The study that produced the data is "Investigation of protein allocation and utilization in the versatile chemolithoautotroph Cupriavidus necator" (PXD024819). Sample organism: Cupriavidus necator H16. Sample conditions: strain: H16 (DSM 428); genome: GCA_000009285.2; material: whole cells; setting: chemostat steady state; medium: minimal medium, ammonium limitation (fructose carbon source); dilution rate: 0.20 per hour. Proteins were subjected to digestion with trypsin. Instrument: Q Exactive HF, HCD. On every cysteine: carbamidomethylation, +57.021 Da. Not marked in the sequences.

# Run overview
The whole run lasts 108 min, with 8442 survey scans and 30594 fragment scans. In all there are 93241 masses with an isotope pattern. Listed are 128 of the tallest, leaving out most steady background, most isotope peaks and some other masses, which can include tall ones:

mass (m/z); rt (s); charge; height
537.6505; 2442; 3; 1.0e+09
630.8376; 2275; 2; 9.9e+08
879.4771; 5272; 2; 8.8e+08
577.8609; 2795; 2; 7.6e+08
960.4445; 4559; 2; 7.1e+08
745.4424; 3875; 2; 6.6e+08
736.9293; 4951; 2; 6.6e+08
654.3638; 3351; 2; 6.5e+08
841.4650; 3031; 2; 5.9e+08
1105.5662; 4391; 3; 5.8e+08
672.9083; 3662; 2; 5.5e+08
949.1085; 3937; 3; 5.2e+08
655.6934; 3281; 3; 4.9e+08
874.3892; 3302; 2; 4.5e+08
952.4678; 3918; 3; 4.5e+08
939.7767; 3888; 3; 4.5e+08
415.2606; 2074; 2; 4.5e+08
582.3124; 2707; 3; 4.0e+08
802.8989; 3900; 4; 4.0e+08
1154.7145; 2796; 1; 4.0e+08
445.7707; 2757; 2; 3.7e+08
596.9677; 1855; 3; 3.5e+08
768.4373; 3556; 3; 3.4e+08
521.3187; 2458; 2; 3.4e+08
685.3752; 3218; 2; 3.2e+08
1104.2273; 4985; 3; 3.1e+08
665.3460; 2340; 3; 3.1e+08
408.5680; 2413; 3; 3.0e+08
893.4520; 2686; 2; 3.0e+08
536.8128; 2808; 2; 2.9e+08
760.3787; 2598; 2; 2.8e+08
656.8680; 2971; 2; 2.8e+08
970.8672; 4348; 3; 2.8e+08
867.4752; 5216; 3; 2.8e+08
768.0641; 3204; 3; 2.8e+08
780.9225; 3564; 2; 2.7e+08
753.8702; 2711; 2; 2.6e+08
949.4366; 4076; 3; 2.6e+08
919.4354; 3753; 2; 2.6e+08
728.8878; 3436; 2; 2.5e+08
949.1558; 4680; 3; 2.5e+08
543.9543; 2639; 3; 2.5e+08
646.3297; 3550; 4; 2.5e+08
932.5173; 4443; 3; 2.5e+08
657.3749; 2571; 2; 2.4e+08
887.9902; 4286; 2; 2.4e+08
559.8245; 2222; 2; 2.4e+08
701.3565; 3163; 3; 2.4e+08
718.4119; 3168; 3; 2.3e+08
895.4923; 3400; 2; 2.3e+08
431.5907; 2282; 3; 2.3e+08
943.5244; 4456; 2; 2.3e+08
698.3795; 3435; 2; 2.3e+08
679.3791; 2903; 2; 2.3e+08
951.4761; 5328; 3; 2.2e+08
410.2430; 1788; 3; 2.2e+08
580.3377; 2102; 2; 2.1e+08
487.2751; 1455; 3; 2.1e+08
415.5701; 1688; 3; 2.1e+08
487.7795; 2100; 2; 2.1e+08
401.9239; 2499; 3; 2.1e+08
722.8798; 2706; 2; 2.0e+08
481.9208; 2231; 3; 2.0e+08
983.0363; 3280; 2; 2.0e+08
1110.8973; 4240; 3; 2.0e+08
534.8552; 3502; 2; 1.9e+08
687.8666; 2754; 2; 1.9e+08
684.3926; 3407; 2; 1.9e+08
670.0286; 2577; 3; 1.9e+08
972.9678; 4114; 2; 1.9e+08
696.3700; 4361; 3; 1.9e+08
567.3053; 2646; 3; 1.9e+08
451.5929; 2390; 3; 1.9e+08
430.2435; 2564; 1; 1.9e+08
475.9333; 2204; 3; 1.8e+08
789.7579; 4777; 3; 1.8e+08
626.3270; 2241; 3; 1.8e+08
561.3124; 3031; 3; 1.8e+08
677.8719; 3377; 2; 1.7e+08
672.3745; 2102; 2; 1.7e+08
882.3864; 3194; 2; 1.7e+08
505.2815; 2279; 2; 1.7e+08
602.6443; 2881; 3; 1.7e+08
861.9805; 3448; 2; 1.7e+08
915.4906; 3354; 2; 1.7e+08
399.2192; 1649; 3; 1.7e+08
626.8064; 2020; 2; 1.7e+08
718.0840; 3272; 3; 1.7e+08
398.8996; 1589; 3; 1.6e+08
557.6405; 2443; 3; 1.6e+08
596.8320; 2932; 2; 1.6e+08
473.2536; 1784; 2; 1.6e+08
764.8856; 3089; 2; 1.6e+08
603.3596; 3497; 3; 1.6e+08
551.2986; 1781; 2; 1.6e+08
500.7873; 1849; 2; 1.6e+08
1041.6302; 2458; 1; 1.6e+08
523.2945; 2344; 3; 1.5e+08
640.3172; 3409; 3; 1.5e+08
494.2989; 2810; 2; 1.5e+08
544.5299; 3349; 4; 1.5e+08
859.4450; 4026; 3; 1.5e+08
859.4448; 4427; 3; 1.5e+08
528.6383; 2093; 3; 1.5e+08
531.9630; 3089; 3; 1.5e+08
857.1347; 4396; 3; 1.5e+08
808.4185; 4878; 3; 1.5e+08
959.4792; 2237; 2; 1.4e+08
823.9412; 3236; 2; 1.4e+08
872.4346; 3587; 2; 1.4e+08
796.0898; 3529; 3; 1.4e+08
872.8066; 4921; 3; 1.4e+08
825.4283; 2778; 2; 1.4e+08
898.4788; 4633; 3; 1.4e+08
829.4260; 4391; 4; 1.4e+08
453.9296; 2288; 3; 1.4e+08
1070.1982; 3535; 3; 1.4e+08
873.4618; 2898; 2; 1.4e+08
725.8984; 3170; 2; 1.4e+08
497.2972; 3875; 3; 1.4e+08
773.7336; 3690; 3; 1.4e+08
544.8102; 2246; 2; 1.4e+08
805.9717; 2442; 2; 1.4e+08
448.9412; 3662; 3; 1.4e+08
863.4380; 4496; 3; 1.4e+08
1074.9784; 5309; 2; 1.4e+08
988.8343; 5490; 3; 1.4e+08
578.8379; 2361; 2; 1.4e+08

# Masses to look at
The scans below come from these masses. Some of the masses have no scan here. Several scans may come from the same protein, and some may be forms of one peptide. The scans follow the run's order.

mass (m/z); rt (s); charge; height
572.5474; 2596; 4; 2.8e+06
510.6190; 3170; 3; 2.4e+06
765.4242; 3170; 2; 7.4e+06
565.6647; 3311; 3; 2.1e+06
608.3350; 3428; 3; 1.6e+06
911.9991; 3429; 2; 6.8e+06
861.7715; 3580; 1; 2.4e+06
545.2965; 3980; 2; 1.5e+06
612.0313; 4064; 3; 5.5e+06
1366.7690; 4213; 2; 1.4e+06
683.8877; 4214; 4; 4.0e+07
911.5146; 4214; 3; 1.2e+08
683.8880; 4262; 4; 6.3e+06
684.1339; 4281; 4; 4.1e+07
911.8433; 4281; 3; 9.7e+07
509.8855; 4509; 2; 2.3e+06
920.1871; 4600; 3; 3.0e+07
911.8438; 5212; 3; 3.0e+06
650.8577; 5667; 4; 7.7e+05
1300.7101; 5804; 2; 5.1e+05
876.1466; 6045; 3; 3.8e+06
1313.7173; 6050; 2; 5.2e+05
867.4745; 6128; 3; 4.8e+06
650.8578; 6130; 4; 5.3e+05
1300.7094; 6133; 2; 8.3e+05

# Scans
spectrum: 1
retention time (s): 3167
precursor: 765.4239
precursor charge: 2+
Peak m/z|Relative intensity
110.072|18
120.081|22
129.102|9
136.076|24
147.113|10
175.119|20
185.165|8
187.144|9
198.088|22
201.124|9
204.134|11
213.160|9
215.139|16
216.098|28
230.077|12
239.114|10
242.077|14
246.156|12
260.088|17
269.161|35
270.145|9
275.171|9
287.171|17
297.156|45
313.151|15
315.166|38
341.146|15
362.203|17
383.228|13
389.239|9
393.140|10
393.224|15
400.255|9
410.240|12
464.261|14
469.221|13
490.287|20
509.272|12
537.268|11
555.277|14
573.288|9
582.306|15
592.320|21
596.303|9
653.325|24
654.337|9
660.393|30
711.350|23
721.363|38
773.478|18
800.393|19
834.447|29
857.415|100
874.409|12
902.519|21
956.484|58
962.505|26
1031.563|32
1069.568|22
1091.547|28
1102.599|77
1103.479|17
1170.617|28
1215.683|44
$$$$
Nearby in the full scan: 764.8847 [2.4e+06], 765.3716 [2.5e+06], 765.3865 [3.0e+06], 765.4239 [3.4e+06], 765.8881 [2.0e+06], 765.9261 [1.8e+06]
Annotated peaks: {"147.11": "y1", "389.24": "y3", "490.29": "y4", "660.39": "y6", "773.48": "y7", "902.52": "y8", "1031.56": "y9", "1102.60": "y10", "1215.68": "y11", "216.10": "b3", "315.17": "b4", "129.10": "y1-H2O", "198.09": "b3-H2O", "297.16": "b4-H2O", "410.24": "b5-H2O", "287.17": "a4"}
Candidates, best first:
#1 GGTVIAEEIGLTLEK, confident, 99%
Protein: Chaperonin GroEL (groEL, Q0KDR7)

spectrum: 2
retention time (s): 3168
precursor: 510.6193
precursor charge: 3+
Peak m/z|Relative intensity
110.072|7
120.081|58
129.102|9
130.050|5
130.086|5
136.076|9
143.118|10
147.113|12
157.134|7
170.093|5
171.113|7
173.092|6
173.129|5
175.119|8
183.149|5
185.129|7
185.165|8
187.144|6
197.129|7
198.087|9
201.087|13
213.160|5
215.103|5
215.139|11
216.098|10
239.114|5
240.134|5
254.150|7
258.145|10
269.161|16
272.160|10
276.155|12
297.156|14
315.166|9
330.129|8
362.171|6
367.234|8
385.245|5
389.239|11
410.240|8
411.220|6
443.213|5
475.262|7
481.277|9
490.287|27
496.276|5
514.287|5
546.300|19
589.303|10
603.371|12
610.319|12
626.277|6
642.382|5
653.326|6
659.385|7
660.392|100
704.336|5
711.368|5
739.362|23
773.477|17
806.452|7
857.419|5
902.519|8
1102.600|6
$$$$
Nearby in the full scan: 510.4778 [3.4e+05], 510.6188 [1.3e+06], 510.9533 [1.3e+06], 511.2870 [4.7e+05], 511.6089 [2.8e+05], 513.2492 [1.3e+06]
The same neutral mass as scan 1, in a different charge state and at about the same time. Shared peaks include that scan's b4, y1, y3, y4, y6, y7, y8 and y10.
Annotated peaks: {"147.11": "y1", "276.16": "y2", "389.24": "y3", "490.29": "y4", "603.37": "y5", "660.39": "y6", "773.48": "y7", "902.52": "y8", "1102.60": "y10", "216.10": "b3", "315.17": "b4", "129.10": "y1-H2O", "130.09": "y1-NH3", "258.15": "y2-H2O", "642.38": "y6-H2O", "198.09": "b3-H2O", "297.16": "b4-H2O", "410.24": "b5-H2O", "481.28": "b6-H2O", "610.32": "b7-H2O", "739.36": "b8-H2O", "143.12": "int(IG-CO)", "157.13": "int(IA-CO)", "171.11": "int(IG)", "173.09": "int(AE-CO)", "185.13": "int(IA)", "185.17": "int(VI-CO)", "187.14": "int(LT-CO)", "197.13": "int(LT-H2O)", "201.09": "int(AE)", "213.16": "int(VI)", "215.14": "int(LT)", "254.15": "int(GLT-H2O)", "272.16": "int(GLT)", "330.13": "int(AEE)", "385.25": "int(TVIA)", "443.21": "int(IAEE)"}
Candidates, best first:
#1 GGTVIAEEIGLTLEK, confident, 99%
Protein: Chaperonin GroEL (groEL, Q0KDR7)

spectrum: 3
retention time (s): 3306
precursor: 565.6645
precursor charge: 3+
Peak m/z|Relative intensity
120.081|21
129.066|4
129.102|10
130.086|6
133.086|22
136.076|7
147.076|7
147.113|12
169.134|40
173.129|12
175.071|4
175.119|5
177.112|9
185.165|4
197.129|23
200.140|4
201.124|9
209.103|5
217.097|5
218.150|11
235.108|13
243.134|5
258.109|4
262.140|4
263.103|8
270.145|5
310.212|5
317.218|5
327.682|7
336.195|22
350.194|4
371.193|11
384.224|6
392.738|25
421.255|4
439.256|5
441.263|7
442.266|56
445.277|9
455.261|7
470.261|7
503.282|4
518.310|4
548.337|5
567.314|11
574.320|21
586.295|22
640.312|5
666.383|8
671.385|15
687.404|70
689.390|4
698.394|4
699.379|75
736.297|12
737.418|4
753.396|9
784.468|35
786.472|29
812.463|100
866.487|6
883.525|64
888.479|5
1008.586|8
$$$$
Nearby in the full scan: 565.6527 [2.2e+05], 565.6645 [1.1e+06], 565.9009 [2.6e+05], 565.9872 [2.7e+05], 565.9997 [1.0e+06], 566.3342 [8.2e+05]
Annotated peaks: {"147.11": "y1", "218.15": "y2", "317.22": "y3", "445.28": "y4", "574.32": "y5", "687.40": "y6", "786.47": "y7", "883.53": "y8", "442.27": "y8^2", "586.30": "b5", "699.38": "b6", "350.19": "b6^2", "812.46": "b7", "455.26": "b8^2", "1008.59": "b9", "129.10": "y1-H2O", "130.09": "y1-NH3", "200.14": "y2-H2O", "201.12": "y2-NH3", "671.39": "a6", "784.47": "a7", "169.13": "int(PV-CO)", "197.13": "int(PV)", "243.13": "int(LE)", "258.11": "int(EQ)", "310.21": "int(LPV)", "371.19": "int(LEQ)", "439.26": "int(DLLP)", "470.26": "int(VLEQ)", "567.31": "int(PVLEQ)", "666.38": "int(PVLEQV)"}
Candidates, best first:
#1 SNIRDLLPVLEQVAK, confident, 99%
Protein: Chaperonin GroEL (groEL, Q0KDR7)

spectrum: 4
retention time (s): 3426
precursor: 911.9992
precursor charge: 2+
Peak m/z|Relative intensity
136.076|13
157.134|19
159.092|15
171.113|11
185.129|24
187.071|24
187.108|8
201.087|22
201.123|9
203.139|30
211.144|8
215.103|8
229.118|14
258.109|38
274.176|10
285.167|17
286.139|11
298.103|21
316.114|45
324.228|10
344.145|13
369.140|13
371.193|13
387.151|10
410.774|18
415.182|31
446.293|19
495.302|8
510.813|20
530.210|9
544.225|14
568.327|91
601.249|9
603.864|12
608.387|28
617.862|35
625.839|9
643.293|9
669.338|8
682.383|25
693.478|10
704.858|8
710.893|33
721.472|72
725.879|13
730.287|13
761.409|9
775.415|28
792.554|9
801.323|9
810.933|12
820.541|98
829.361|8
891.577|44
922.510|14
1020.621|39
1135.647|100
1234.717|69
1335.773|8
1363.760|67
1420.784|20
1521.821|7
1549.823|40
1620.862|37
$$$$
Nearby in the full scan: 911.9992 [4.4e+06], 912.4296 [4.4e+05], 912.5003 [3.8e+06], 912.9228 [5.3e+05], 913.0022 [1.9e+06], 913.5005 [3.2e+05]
Annotated peaks: {"203.14": "y2", "274.18": "y3", "285.17": "b3", "495.30": "b5", "608.39": "b6", "721.47": "b7", "820.54": "b8", "891.58": "b9", "446.29": "b9^2", "1020.62": "b10", "510.81": "b10^2", "1135.65": "b11", "568.33": "b11^2", "1234.72": "b12", "617.86": "b12^2", "1363.76": "b13", "682.38": "b13^2", "1420.78": "b14", "710.89": "b14^2", "1549.82": "b15", "775.42": "b15^2", "1620.86": "b16", "810.93": "b16^2", "185.13": "y2-H2O", "693.48": "a7", "1521.82": "a15", "171.11": "int(VA)", "187.07": "int(EG)", "187.11": "int(DV-CO)", "201.09": "int(AE)", "201.12": "int(VE-CO)", "211.14": "int(PL)", "215.10": "int(DV)", "229.12": "int(VE)", "258.11": "int(GEA)", "286.14": "int(VEG)", "298.10": "int(AED-H2O)", "316.11": "int(AED)", "324.23": "int(PLL)", "344.15": "int(EDV)", "371.19": "int(GEAL)", "387.15": "int(EGEA)", "415.18": "int(VAED)"}
Candidates, best first:
#1 AGRPLLIVAEDVEGEALA, confident, 99%
Protein: Chaperonin GroEL (groEL, Q0KDR7)

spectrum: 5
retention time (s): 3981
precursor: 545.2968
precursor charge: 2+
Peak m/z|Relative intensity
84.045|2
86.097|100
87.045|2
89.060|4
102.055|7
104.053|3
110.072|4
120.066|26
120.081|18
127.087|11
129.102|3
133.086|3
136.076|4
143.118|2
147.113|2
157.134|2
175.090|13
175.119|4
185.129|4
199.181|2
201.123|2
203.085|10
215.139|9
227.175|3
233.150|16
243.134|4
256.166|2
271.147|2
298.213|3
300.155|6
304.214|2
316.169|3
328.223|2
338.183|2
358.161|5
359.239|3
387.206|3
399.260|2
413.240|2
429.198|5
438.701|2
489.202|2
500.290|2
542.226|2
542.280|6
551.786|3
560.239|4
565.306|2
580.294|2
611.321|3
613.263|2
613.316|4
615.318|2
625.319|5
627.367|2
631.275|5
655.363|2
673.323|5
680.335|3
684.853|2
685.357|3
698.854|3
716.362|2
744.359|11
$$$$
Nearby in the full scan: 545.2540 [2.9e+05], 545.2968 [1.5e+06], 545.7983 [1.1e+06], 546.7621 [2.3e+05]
Annotated peaks: {"120.07": "y1", "233.15": "y2", "203.09": "b2", "316.17": "b3", "560.24": "b5", "673.32": "b6", "744.36": "b7", "102.06": "y1-H2O", "215.14": "y2-H2O", "328.22": "y3-H2O", "399.26": "y4-H2O", "627.37": "y6-H2O", "542.23": "b5-H2O", "175.09": "a2", "716.36": "a7", "157.13": "int(IA-CO)", "185.13": "int(IA)", "199.18": "int(IL-CO)", "227.18": "int(IL)", "243.13": "int(LE)", "298.21": "int(IAI)", "300.16": "int(DIA)", "358.16": "int(LED)", "413.24": "int(DIAI)", "429.20": "int(EDIA)", "489.20": "int(MLED)", "84.05": "imm E-H2O", "86.10": "imm L/I", "104.05": "imm M"}
Candidates, best first:
#1 AMLEDIAILT, confident, 99%
Protein: Chaperonin GroEL (groEL, Q0KDR7)

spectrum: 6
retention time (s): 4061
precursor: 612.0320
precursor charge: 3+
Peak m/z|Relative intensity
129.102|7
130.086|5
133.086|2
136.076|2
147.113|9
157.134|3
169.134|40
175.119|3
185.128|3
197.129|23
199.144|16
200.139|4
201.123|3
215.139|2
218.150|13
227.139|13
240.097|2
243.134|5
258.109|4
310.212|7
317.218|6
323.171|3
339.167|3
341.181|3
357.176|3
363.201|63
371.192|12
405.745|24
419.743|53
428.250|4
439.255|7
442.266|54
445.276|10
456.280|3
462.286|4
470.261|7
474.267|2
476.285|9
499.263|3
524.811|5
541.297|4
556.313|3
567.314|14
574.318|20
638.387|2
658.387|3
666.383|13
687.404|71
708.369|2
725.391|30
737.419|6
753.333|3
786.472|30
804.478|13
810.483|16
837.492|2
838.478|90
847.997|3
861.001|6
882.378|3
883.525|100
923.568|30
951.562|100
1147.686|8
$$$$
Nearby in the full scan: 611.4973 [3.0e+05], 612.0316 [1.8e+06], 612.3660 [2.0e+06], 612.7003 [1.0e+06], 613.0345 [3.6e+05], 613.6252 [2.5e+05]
Against scan 3, this peptide measures about 139.10 Da heavier. Shared peaks include that scan's y2, y3, y4, y5, y6, y7, y8 and y8^2. Moved by the same mass, divided by the ion's charge: that scan's b5 to 725.39 (b6 here), b6 to 838.48 (b7 here), b6^2 to 419.74 (b7^2 here), b7 to 951.56 (b8 here), b8^2 to 524.81 (b9^2 here).
Annotated peaks: {"147.11": "y1", "218.15": "y2", "317.22": "y3", "445.28": "y4", "574.32": "y5", "687.40": "y6", "786.47": "y7", "883.53": "y8", "442.27": "y8^2", "804.48": "y14^2", "848.00": "y15^2", "227.14": "b2", "341.18": "b3", "725.39": "b6", "363.20": "b6^2", "838.48": "b7", "419.74": "b7^2", "951.56": "b8", "476.29": "b8^2", "524.81": "b9^2", "1147.69": "b10", "129.10": "y1-H2O", "130.09": "y1-NH3", "200.14": "y2-H2O", "201.12": "y2-NH3", "428.25": "y4-NH3", "556.31": "y5-H2O", "323.17": "b3-H2O", "708.37": "b6-NH3", "199.14": "a2", "810.48": "a7", "923.57": "a8", "169.13": "int(PV-CO)", "197.13": "int(PV)", "215.14": "int(LE-CO)", "240.10": "int(EQ-H2O)", "243.13": "int(LE)", "258.11": "int(EQ)", "310.21": "int(LPV)", "339.17": "int(EQV-H2O)", "357.18": "int(EQV)", "371.19": "int(LEQ)", "439.26": "int(DLLP)", "470.26": "int(VLEQ)", "499.26": "int(NIRD)", "567.31": "int(PVLEQ)", "666.38": "int(PVLEQV)"}
Candidates, best first:
#1 [+26.0157]-ISNIRDLLPVLEQVAK, leaning, 75%
#2 something unlisted, doubtful, 25%
Protein: Chaperonin GroEL (groEL, Q0KDR7), if the peptide is right

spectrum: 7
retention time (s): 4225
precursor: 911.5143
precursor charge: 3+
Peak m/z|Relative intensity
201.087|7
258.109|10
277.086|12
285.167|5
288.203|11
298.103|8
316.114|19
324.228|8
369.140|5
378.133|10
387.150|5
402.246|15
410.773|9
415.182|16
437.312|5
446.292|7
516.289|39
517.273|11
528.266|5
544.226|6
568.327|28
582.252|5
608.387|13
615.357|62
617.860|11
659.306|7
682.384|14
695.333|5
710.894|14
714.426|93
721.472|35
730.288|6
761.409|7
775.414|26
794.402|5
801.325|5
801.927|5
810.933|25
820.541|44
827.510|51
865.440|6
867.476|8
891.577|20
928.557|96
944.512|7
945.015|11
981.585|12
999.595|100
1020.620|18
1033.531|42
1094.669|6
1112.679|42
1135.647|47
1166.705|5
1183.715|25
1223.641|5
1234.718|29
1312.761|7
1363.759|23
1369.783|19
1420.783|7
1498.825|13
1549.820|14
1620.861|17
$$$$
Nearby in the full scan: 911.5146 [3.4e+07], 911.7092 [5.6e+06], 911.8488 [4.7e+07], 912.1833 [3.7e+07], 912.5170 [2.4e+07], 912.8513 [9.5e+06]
Relative to scan 4, the neutral mass is about 909.54 Da heavier. Shared peaks include scan 4's b13, b13^2, b14, b14^2, b15, b15^2, b16 and b16^2. Moved by the same mass: scan 4's y2 to 1112.68 (y10 here), y3 to 1183.72 (y11 here).
Annotated peaks: {"288.20": "y2", "402.25": "y3", "516.29": "y4", "615.36": "y5", "714.43": "y6", "827.51": "y7", "928.56": "y8", "999.60": "y9", "1112.68": "y10", "1183.72": "y11", "1312.76": "y12", "1369.78": "y13", "1498.83": "y14", "285.17": "b3", "608.39": "b6", "721.47": "b7", "820.54": "b8", "410.77": "b8^2", "891.58": "b9", "446.29": "b9^2", "1020.62": "b10", "1135.65": "b11", "568.33": "b11^2", "1234.72": "b12", "617.86": "b12^2", "1363.76": "b13", "682.38": "b13^2", "1420.78": "b14", "710.89": "b14^2", "1549.82": "b15", "775.41": "b15^2", "1620.86": "b16", "810.93": "b16^2", "867.48": "b17^2", "981.59": "y9-H2O", "1094.67": "y10-H2O", "801.93": "b16-H2O^2", "944.51": "b19-H2O^2", "201.09": "int(AE)", "258.11": "int(GEA)", "298.10": "int(AED-H2O)", "316.11": "int(AED)", "324.23": "int(PLL)", "387.15": "int(EGEA)", "415.18": "int(VAED)", "437.31": "int(PLLI)", "945.02": "b19-H2O^2 13C"}
Candidates, best first:
#1 AGRPLLIVAEDVEGEALATLVVNNIR, confident, 99%
Protein: Chaperonin GroEL (groEL, Q0KDR7)

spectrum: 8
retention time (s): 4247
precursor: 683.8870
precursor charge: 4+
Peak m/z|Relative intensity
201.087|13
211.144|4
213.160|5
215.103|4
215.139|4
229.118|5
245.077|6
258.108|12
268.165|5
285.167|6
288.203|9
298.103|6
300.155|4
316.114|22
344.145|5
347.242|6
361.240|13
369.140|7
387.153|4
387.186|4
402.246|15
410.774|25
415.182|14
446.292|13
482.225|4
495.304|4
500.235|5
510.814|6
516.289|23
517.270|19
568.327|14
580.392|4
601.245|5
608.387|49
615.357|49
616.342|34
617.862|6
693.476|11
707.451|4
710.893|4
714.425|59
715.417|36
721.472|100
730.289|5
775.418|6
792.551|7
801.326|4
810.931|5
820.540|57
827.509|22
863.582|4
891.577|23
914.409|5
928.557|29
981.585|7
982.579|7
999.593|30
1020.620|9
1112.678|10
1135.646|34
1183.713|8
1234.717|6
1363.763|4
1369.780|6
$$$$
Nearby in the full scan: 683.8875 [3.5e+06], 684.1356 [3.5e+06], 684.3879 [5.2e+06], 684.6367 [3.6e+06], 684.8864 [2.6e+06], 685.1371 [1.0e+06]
Same neutral mass as scan 7, in a different charge state and at about the same time. Recurring here: that scan's y5, y6, y7, y8, y9, y10, y11 and y13.
Annotated peaks: {"288.20": "y2", "402.25": "y3", "516.29": "y4", "615.36": "y5", "714.43": "y6", "827.51": "y7", "928.56": "y8", "999.59": "y9", "1112.68": "y10", "1183.71": "y11", "1369.78": "y13", "285.17": "b3", "495.30": "b5", "608.39": "b6", "721.47": "b7", "361.24": "b7^2", "820.54": "b8", "410.77": "b8^2", "891.58": "b9", "446.29": "b9^2", "1020.62": "b10", "510.81": "b10^2", "1135.65": "b11", "568.33": "b11^2", "1234.72": "b12", "617.86": "b12^2", "1363.76": "b13", "710.89": "b14^2", "775.42": "b15^2", "810.93": "b16^2", "981.59": "y9-H2O", "580.39": "a6", "693.48": "a7", "863.58": "a9", "201.09": "int(AE)", "211.14": "int(PL)", "213.16": "int(IV)", "215.10": "int(DV)", "215.14": "int(TL)", "229.12": "int(VE)", "245.08": "int(ED)", "258.11": "int(GEA)", "298.10": "int(AED-H2O)", "300.16": "int(VAE)", "316.11": "int(AED)", "344.15": "int(EDV)", "387.15": "int(EGEA)", "415.18": "int(VAED)"}
Candidates, best first:
#1 AGRPLLIVAEDVEGEALATLVVNNIR, confident, 99%
Protein: Chaperonin GroEL (groEL, Q0KDR7)

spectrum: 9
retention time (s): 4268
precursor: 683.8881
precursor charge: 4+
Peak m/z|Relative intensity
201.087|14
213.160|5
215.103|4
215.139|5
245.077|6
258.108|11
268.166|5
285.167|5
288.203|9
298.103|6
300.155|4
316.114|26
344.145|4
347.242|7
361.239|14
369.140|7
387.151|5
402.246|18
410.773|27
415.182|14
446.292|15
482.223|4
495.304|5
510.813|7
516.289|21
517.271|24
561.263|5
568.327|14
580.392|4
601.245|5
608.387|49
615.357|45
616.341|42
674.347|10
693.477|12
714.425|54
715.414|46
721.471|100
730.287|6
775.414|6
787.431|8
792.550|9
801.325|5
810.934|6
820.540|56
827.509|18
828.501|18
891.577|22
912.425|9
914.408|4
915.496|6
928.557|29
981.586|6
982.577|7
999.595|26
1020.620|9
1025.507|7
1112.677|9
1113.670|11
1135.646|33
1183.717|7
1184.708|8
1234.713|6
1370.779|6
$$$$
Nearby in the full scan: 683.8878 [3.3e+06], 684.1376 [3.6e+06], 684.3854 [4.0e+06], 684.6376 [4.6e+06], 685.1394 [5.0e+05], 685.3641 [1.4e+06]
Same neutral mass as scan 7, in a different charge state. Shared peaks include scan 7's y4, y5, y6, y7, y8, y9, y10 and y11.
Annotated peaks: {"288.20": "y2", "402.25": "y3", "516.29": "y4", "615.36": "y5", "714.43": "y6", "827.51": "y7", "928.56": "y8", "999.60": "y9", "1112.68": "y10", "1183.72": "y11", "285.17": "b3", "495.30": "b5", "608.39": "b6", "721.47": "b7", "361.24": "b7^2", "820.54": "b8", "410.77": "b8^2", "891.58": "b9", "446.29": "b9^2", "1020.62": "b10", "510.81": "b10^2", "1135.65": "b11", "568.33": "b11^2", "1234.71": "b12", "775.41": "b15^2", "810.93": "b16^2", "981.59": "y9-H2O", "580.39": "a6", "693.48": "a7", "792.55": "a8", "201.09": "int(AE)", "213.16": "int(IV)", "215.10": "int(DV)", "215.14": "int(TL)", "245.08": "int(ED)", "258.11": "int(GEA)", "298.10": "int(AED-H2O)", "300.16": "int(VAE)", "316.11": "int(AED)", "344.15": "int(EDV)", "387.15": "int(EGEA)", "415.18": "int(VAED)", "1113.67": "y10 13C"}
Candidates, best first:
#1 AGRPLLIVAEDVEGEALATLVVNNIR, confident, 99%
Protein: Chaperonin GroEL (groEL, Q0KDR7)

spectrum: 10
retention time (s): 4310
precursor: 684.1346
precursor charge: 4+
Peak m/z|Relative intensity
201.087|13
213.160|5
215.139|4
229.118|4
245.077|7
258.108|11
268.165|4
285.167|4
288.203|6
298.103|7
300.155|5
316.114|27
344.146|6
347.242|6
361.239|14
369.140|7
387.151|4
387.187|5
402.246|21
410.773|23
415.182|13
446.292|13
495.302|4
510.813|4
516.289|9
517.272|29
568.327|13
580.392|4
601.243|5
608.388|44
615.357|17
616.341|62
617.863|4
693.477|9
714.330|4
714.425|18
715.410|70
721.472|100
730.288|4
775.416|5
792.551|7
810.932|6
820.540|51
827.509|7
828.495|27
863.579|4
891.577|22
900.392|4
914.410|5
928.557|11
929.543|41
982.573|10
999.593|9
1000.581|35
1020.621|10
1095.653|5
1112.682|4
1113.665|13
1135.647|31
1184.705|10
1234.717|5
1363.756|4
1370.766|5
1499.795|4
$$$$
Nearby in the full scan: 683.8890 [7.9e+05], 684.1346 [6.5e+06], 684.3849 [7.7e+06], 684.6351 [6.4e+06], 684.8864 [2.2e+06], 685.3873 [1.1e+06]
Against scan 9, this peptide measures about 0.99 Da heavier. Recurring here: scan 9's b10^2, b11, b11^2, b12, b15^2, b16^2, y2 and y3. Moved by the same mass: that scan's y4 to 517.27, y5 to 616.34, y6 to 715.41, y7 to 828.50, y8 to 929.54.
Annotated peaks: {"288.20": "y2", "402.25": "y3", "517.27": "y4", "616.34": "y5", "715.41": "y6", "828.50": "y7", "929.54": "y8", "1000.58": "y9", "1113.67": "y10", "1184.71": "y11", "1370.77": "y13", "1499.80": "y14", "285.17": "b3", "495.30": "b5", "608.39": "b6", "721.47": "b7", "361.24": "b7^2", "820.54": "b8", "410.77": "b8^2", "891.58": "b9", "446.29": "b9^2", "1020.62": "b10", "510.81": "b10^2", "1135.65": "b11", "568.33": "b11^2", "1234.72": "b12", "617.86": "b12^2", "1363.76": "b13", "775.42": "b15^2", "810.93": "b16^2", "982.57": "y9-H2O", "1095.65": "y10-H2O", "580.39": "a6", "693.48": "a7", "863.58": "a9", "201.09": "int(AE)", "213.16": "int(IV)", "215.14": "int(TL)", "229.12": "int(VE)", "245.08": "int(ED)", "258.11": "int(GEA)", "298.10": "int(AED-H2O)", "300.16": "int(VAE)", "316.11": "int(AED)", "344.15": "int(EDV)", "387.15": "int(EGEA)", "415.18": "int(VAED)"}
Candidates, best first:
#1 AGRPLLIVAEDVEGEALATLVVN[+0.9840]NIR, fairly confident, 95%
Protein: Chaperonin GroEL (groEL, Q0KDR7)

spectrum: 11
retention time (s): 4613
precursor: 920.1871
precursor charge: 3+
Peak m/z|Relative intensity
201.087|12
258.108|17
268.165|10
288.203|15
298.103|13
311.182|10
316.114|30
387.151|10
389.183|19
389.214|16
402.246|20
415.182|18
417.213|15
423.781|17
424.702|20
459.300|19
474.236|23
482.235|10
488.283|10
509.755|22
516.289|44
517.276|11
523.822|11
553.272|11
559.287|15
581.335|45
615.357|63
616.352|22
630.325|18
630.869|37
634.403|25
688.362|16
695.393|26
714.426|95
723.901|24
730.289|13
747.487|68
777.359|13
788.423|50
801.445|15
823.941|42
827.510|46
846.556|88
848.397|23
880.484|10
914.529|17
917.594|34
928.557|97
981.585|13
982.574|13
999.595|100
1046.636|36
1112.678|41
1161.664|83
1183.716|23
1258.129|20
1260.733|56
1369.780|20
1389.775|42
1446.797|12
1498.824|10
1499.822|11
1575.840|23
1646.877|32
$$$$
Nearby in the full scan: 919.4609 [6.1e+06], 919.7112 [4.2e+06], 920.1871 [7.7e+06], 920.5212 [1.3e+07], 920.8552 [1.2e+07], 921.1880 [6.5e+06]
Annotated peaks: {"288.20": "y2", "402.25": "y3", "516.29": "y4", "615.36": "y5", "714.43": "y6", "827.51": "y7", "928.56": "y8", "999.60": "y9", "1112.68": "y10", "1183.72": "y11", "1369.78": "y13", "1498.82": "y14", "311.18": "b3", "634.40": "b6", "747.49": "b7", "846.56": "b8", "423.78": "b8^2", "917.59": "b9", "459.30": "b9^2", "1046.64": "b10", "523.82": "b10^2", "1161.66": "b11", "581.34": "b11^2", "1260.73": "b12", "630.87": "b12^2", "1389.78": "b13", "695.39": "b13^2", "1446.80": "b14", "723.90": "b14^2", "1575.84": "b15", "788.42": "b15^2", "1646.88": "b16", "823.94": "b16^2", "880.48": "b17^2", "981.59": "y9-H2O", "982.57": "y9-NH3", "201.09": "int(AE)", "258.11": "int(GEA)", "298.10": "int(AED-H2O)", "316.11": "int(AED)", "387.15": "int(EGEA)", "415.18": "int(VAED)", "1499.82": "y14 13C"}
Candidates, best first:
#1 [+26.0157]-AGRPLLIVAEDVEGEALATLVVNNIR, tentative, 40%
#2 something unlisted, tentative, 60%
Protein: Chaperonin GroEL (groEL, Q0KDR7), if the peptide is right

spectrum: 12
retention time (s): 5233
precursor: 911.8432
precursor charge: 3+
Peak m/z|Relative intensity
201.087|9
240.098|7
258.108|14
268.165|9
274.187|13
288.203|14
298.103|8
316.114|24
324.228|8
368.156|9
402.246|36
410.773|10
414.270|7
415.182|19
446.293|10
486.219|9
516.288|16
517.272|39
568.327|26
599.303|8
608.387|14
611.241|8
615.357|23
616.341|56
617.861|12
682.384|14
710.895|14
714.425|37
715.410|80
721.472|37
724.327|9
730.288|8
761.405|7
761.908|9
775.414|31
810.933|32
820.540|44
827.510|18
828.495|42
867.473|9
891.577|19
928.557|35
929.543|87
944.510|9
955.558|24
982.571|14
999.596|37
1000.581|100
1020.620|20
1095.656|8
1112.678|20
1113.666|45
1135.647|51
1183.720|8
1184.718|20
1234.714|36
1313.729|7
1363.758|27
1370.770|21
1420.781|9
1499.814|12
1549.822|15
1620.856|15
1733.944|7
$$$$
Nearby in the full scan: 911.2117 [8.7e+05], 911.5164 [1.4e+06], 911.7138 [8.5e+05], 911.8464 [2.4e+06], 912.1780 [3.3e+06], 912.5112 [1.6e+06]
Same neutral mass as scan 10, in a different charge state, but 15 min later. The peaks in common include scan 10's y5, y6, y7, y8, y9, y10, y13 and y14.
Annotated peaks: {"288.20": "y2", "402.25": "y3", "517.27": "y4", "616.34": "y5", "715.41": "y6", "828.50": "y7", "929.54": "y8", "1000.58": "y9", "1113.67": "y10", "1370.77": "y13", "1499.81": "y14", "608.39": "b6", "721.47": "b7", "820.54": "b8", "410.77": "b8^2", "891.58": "b9", "446.29": "b9^2", "1020.62": "b10", "1135.65": "b11", "568.33": "b11^2", "1234.71": "b12", "617.86": "b12^2", "1363.76": "b13", "682.38": "b13^2", "1420.78": "b14", "710.90": "b14^2", "1549.82": "b15", "775.41": "b15^2", "1620.86": "b16", "810.93": "b16^2", "1733.94": "b17", "867.47": "b17^2", "982.57": "y9-H2O", "1095.66": "y10-H2O", "944.51": "b19-H2O^2", "201.09": "int(AE)", "240.10": "int(GEA-H2O)", "258.11": "int(GEA)", "298.10": "int(AED-H2O)", "316.11": "int(AED)", "324.23": "int(PLL)", "415.18": "int(VAED)"}
Candidates, best first:
#1 AGRPLLIVAEDVEGEALATLVVN[+0.9840]NIR, fairly confident, 90%
#2 AGRPLLIVAEDVEGEALATLVVNN[+0.9840]IR, doubtful, 5%
Positional isomers that this scan does not fully resolve.
Protein: Chaperonin GroEL (groEL, Q0KDR7)

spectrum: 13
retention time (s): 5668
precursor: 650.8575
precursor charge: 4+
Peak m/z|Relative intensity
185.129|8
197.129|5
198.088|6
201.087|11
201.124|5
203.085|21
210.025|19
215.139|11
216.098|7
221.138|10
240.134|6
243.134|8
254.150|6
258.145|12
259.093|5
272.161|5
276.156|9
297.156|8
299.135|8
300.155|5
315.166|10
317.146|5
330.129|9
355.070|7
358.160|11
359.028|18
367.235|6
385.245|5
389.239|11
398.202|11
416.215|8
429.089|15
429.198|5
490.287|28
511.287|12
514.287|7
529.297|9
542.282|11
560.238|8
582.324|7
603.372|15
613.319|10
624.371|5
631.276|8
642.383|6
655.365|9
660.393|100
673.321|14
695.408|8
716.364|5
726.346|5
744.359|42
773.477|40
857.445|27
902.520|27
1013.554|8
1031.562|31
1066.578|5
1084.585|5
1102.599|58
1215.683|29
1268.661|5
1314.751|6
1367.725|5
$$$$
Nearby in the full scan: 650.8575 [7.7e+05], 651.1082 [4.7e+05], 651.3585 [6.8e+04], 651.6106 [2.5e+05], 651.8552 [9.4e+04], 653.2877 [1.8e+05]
Relative to scan 2, this peptide measures about 1070.56 Da heavier. The peaks in common include that scan's y2, y3, y4, y5, y6, y7, y8 and y10.
Annotated peaks: {"276.16": "y2", "389.24": "y3", "490.29": "y4", "603.37": "y5", "660.39": "y6", "773.48": "y7", "902.52": "y8", "1031.56": "y9", "1102.60": "y10", "1215.68": "y11", "1314.75": "y12", "203.09": "b2", "560.24": "b5", "673.32": "b6", "744.36": "b7", "857.45": "b8", "258.15": "y2-H2O", "642.38": "y6-H2O", "1013.55": "y9-H2O", "1084.59": "y10-H2O", "726.35": "b7-H2O", "1268.66": "b13-H2O", "1367.73": "b14-H2O", "716.36": "a7", "185.13": "int(IA)", "197.13": "int(LT-H2O)", "198.09": "int(TGG-H2O)", "201.09": "int(AE)", "201.12": "int(TV)", "215.14": "int(LT)", "216.10": "int(TGG)", "243.13": "int(LE)", "254.15": "int(LTG-H2O)", "259.09": "int(EE)", "272.16": "int(LTG)", "300.16": "int(DIA)", "315.17": "int(GGTV)", "317.15": "int(TGGT)", "330.13": "int(AEE)", "358.16": "int(LED)", "385.25": "int(ILTG)", "429.20": "int(EDIA)"}
Candidates, best first:
#1 AMLEDIAILTGGTVIAEEIGLTLEK, confident, 99%
Protein: Chaperonin GroEL (groEL, Q0KDR7)

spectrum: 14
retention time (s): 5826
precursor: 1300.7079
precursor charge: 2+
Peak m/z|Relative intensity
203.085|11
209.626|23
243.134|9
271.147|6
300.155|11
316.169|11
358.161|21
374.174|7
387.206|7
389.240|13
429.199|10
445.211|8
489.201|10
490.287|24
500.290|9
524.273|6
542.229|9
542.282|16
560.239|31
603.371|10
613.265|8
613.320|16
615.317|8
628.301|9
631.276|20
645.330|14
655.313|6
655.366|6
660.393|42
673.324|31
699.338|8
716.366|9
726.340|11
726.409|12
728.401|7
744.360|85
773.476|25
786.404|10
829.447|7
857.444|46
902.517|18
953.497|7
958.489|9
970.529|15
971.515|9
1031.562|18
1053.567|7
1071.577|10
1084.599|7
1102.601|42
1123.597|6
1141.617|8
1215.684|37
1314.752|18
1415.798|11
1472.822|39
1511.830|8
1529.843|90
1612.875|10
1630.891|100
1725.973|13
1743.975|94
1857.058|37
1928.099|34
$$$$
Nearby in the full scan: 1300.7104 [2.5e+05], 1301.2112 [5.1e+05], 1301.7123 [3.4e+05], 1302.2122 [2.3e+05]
The same neutral mass as scan 13, in a different charge state, but 3 min later. The peaks in common include that scan's y5, y6, y7, y8, y9, y10, y11 and y12.
Annotated peaks: {"389.24": "y3", "490.29": "y4", "603.37": "y5", "660.39": "y6", "773.48": "y7", "902.52": "y8", "1031.56": "y9", "1102.60": "y10", "1215.68": "y11", "1314.75": "y12", "1415.80": "y13", "1472.82": "y14", "1529.84": "y15", "1630.89": "y16", "1743.98": "y17", "1857.06": "y18", "1928.10": "y19", "203.09": "b2", "316.17": "b3", "445.21": "b4", "560.24": "b5", "673.32": "b6", "744.36": "b7", "857.44": "b8", "970.53": "b9", "1071.58": "b10", "728.40": "y14-NH3^2", "1511.83": "y15-H2O", "1612.88": "y16-H2O", "1725.97": "y17-H2O", "542.23": "b5-H2O", "655.31": "b6-H2O", "1053.57": "b10-H2O", "645.33": "a6", "716.37": "a7", "829.45": "a8", "243.13": "int(LE)", "300.16": "int(DIA)", "358.16": "int(LED)", "374.17": "int(MLE)", "429.20": "int(EDIA)", "489.20": "int(MLED)"}
Candidates, best first:
#1 AMLEDIAILTGGTVIAEEIGLTLEK, confident, 99%
Protein: Chaperonin GroEL (groEL, Q0KDR7)

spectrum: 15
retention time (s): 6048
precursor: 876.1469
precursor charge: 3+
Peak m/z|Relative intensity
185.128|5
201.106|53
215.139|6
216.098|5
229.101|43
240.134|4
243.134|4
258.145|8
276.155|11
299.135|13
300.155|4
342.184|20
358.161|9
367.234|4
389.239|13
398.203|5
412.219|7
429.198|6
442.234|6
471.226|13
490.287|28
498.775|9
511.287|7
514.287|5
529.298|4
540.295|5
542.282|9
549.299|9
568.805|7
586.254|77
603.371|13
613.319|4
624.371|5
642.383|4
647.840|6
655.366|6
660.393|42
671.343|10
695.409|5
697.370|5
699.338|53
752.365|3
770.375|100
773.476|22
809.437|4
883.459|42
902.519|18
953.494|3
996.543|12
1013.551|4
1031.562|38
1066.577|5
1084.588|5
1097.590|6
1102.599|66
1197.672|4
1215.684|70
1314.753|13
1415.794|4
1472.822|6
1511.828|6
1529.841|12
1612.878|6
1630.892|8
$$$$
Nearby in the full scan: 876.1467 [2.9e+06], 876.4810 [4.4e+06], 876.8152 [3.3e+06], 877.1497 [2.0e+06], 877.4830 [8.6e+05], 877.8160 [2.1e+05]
Compared with scan 14, the neutral mass is about 26.02 Da heavier. Shared peaks include scan 14's y9, y10, y11, y12, y13, y14, y15 and y16. Shifted by that mass: that scan's b2 to 229.10, b3 to 342.18, b4 to 471.23, b5 to 586.25, b6 to 699.34.
Annotated peaks: {"276.16": "y2", "389.24": "y3", "490.29": "y4", "603.37": "y5", "660.39": "y6", "773.48": "y7", "902.52": "y8", "1031.56": "y9", "1102.60": "y10", "1215.68": "y11", "1314.75": "y12", "1415.79": "y13", "1472.82": "y14", "1529.84": "y15", "1630.89": "y16", "229.10": "b2", "342.18": "b3", "471.23": "b4", "586.25": "b5", "699.34": "b6", "770.38": "b7", "883.46": "b8", "996.54": "b9", "1097.59": "b10", "258.15": "y2-H2O", "642.38": "y6-H2O", "1013.55": "y9-H2O", "1084.59": "y10-H2O", "1197.67": "y11-H2O", "1511.83": "y15-H2O", "1612.88": "y16-H2O", "752.37": "b7-H2O", "201.11": "a2", "671.34": "a6", "185.13": "int(IA)", "215.14": "int(LT)", "216.10": "int(TGG)", "243.13": "int(LE)", "300.16": "int(DIA)", "358.16": "int(LED)", "429.20": "int(EDIA)"}
Candidates, best first:
#1 [+26.0157]-AMLEDIAILTGGTVIAEEIGLTLEK, fairly confident, 90%
Protein: Chaperonin GroEL (groEL, Q0KDR7)

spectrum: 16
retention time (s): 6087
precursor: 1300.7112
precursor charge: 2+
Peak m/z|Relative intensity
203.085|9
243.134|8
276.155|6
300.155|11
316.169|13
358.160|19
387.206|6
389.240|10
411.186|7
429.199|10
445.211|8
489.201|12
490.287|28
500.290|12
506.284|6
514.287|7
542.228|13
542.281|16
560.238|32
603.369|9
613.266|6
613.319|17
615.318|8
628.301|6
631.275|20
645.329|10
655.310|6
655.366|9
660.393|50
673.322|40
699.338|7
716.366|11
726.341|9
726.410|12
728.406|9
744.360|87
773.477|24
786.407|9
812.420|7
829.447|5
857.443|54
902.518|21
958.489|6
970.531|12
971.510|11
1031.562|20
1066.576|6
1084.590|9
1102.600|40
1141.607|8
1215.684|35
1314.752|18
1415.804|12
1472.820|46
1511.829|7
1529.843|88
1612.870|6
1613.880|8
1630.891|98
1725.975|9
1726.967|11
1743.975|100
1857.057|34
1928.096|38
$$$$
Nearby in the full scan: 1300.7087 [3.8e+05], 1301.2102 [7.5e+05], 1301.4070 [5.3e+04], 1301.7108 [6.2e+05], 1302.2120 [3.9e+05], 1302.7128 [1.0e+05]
Same precursor as scan 14, but 4 min later. The peaks in common include that scan's y12, y13, y14, y15, y16, y17, y18 and y19.
Annotated peaks: {"276.16": "y2", "389.24": "y3", "490.29": "y4", "603.37": "y5", "660.39": "y6", "773.48": "y7", "902.52": "y8", "1031.56": "y9", "1102.60": "y10", "1215.68": "y11", "1314.75": "y12", "1415.80": "y13", "1472.82": "y14", "1529.84": "y15", "1630.89": "y16", "1743.98": "y17", "1857.06": "y18", "1928.10": "y19", "203.09": "b2", "316.17": "b3", "445.21": "b4", "560.24": "b5", "673.32": "b6", "744.36": "b7", "857.44": "b8", "970.53": "b9", "1084.59": "y10-H2O", "728.41": "y14-NH3^2", "1511.83": "y15-H2O", "1612.87": "y16-H2O", "1725.98": "y17-H2O", "542.23": "b5-H2O", "655.31": "b6-H2O", "645.33": "a6", "716.37": "a7", "829.45": "a8", "243.13": "int(LE)", "300.16": "int(DIA)", "358.16": "int(LED)", "429.20": "int(EDIA)", "489.20": "int(MLED)", "1613.88": "y16-H2O 13C", "1726.97": "y17-H2O 13C"}
Candidates, best first:
#1 AMLEDIAILTGGTVIAEEIGLTLEK, confident, 99%
Protein: Chaperonin GroEL (groEL, Q0KDR7)

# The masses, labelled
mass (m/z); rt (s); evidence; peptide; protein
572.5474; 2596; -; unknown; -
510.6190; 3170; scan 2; GGTVIAEEIGLTLEK; groEL
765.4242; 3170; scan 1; GGTVIAEEIGLTLEK; groEL
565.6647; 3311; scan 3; SNIRDLLPVLEQVAK; groEL
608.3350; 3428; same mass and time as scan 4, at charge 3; AGRPLLIVAEDVEGEALA; groEL
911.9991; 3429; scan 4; AGRPLLIVAEDVEGEALA; groEL
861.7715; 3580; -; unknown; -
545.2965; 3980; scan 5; AMLEDIAILT; groEL
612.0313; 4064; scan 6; [+26.0157]-ISNIRDLLPVLEQVAK (uncertain); groEL, if the peptide is right
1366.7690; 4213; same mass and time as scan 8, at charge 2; AGRPLLIVAEDVEGEALATLVVNNIR; groEL
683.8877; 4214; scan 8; AGRPLLIVAEDVEGEALATLVVNNIR; groEL
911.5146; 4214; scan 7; AGRPLLIVAEDVEGEALATLVVNNIR; groEL
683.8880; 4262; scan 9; AGRPLLIVAEDVEGEALATLVVNNIR; groEL
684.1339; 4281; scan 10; AGRPLLIVAEDVEGEALATLVVN[+0.9840]NIR; groEL
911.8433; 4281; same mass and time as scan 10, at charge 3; AGRPLLIVAEDVEGEALATLVVN[+0.9840]NIR; groEL
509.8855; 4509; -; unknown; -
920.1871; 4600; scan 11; [+26.0157]-AGRPLLIVAEDVEGEALATLVVNNIR (only a guess); groEL, if the peptide is right
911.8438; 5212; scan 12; AGRPLLIVAEDVEGEALATLVVN[+0.9840]NIR (site uncertain); groEL
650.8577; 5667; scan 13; AMLEDIAILTGGTVIAEEIGLTLEK; groEL
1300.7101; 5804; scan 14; AMLEDIAILTGGTVIAEEIGLTLEK; groEL
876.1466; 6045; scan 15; [+26.0157]-AMLEDIAILTGGTVIAEEIGLTLEK; groEL
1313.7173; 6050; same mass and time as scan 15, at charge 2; [+26.0157]-AMLEDIAILTGGTVIAEEIGLTLEK; groEL
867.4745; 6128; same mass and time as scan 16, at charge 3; AMLEDIAILTGGTVIAEEIGLTLEK; groEL
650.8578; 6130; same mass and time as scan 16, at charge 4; AMLEDIAILTGGTVIAEEIGLTLEK; groEL
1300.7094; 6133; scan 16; AMLEDIAILTGGTVIAEEIGLTLEK; groEL

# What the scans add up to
- Scans 1, 2, 3, 4, 5, 7, 8, 9, 10, 12, 13, 14, 15 and 16: 6 peptides of Chaperonin GroEL (groEL, Q0KDR7). These scans cover residues 228-268 and 287-311 of its 547 residues. Scans 6 and 11 may belong here too.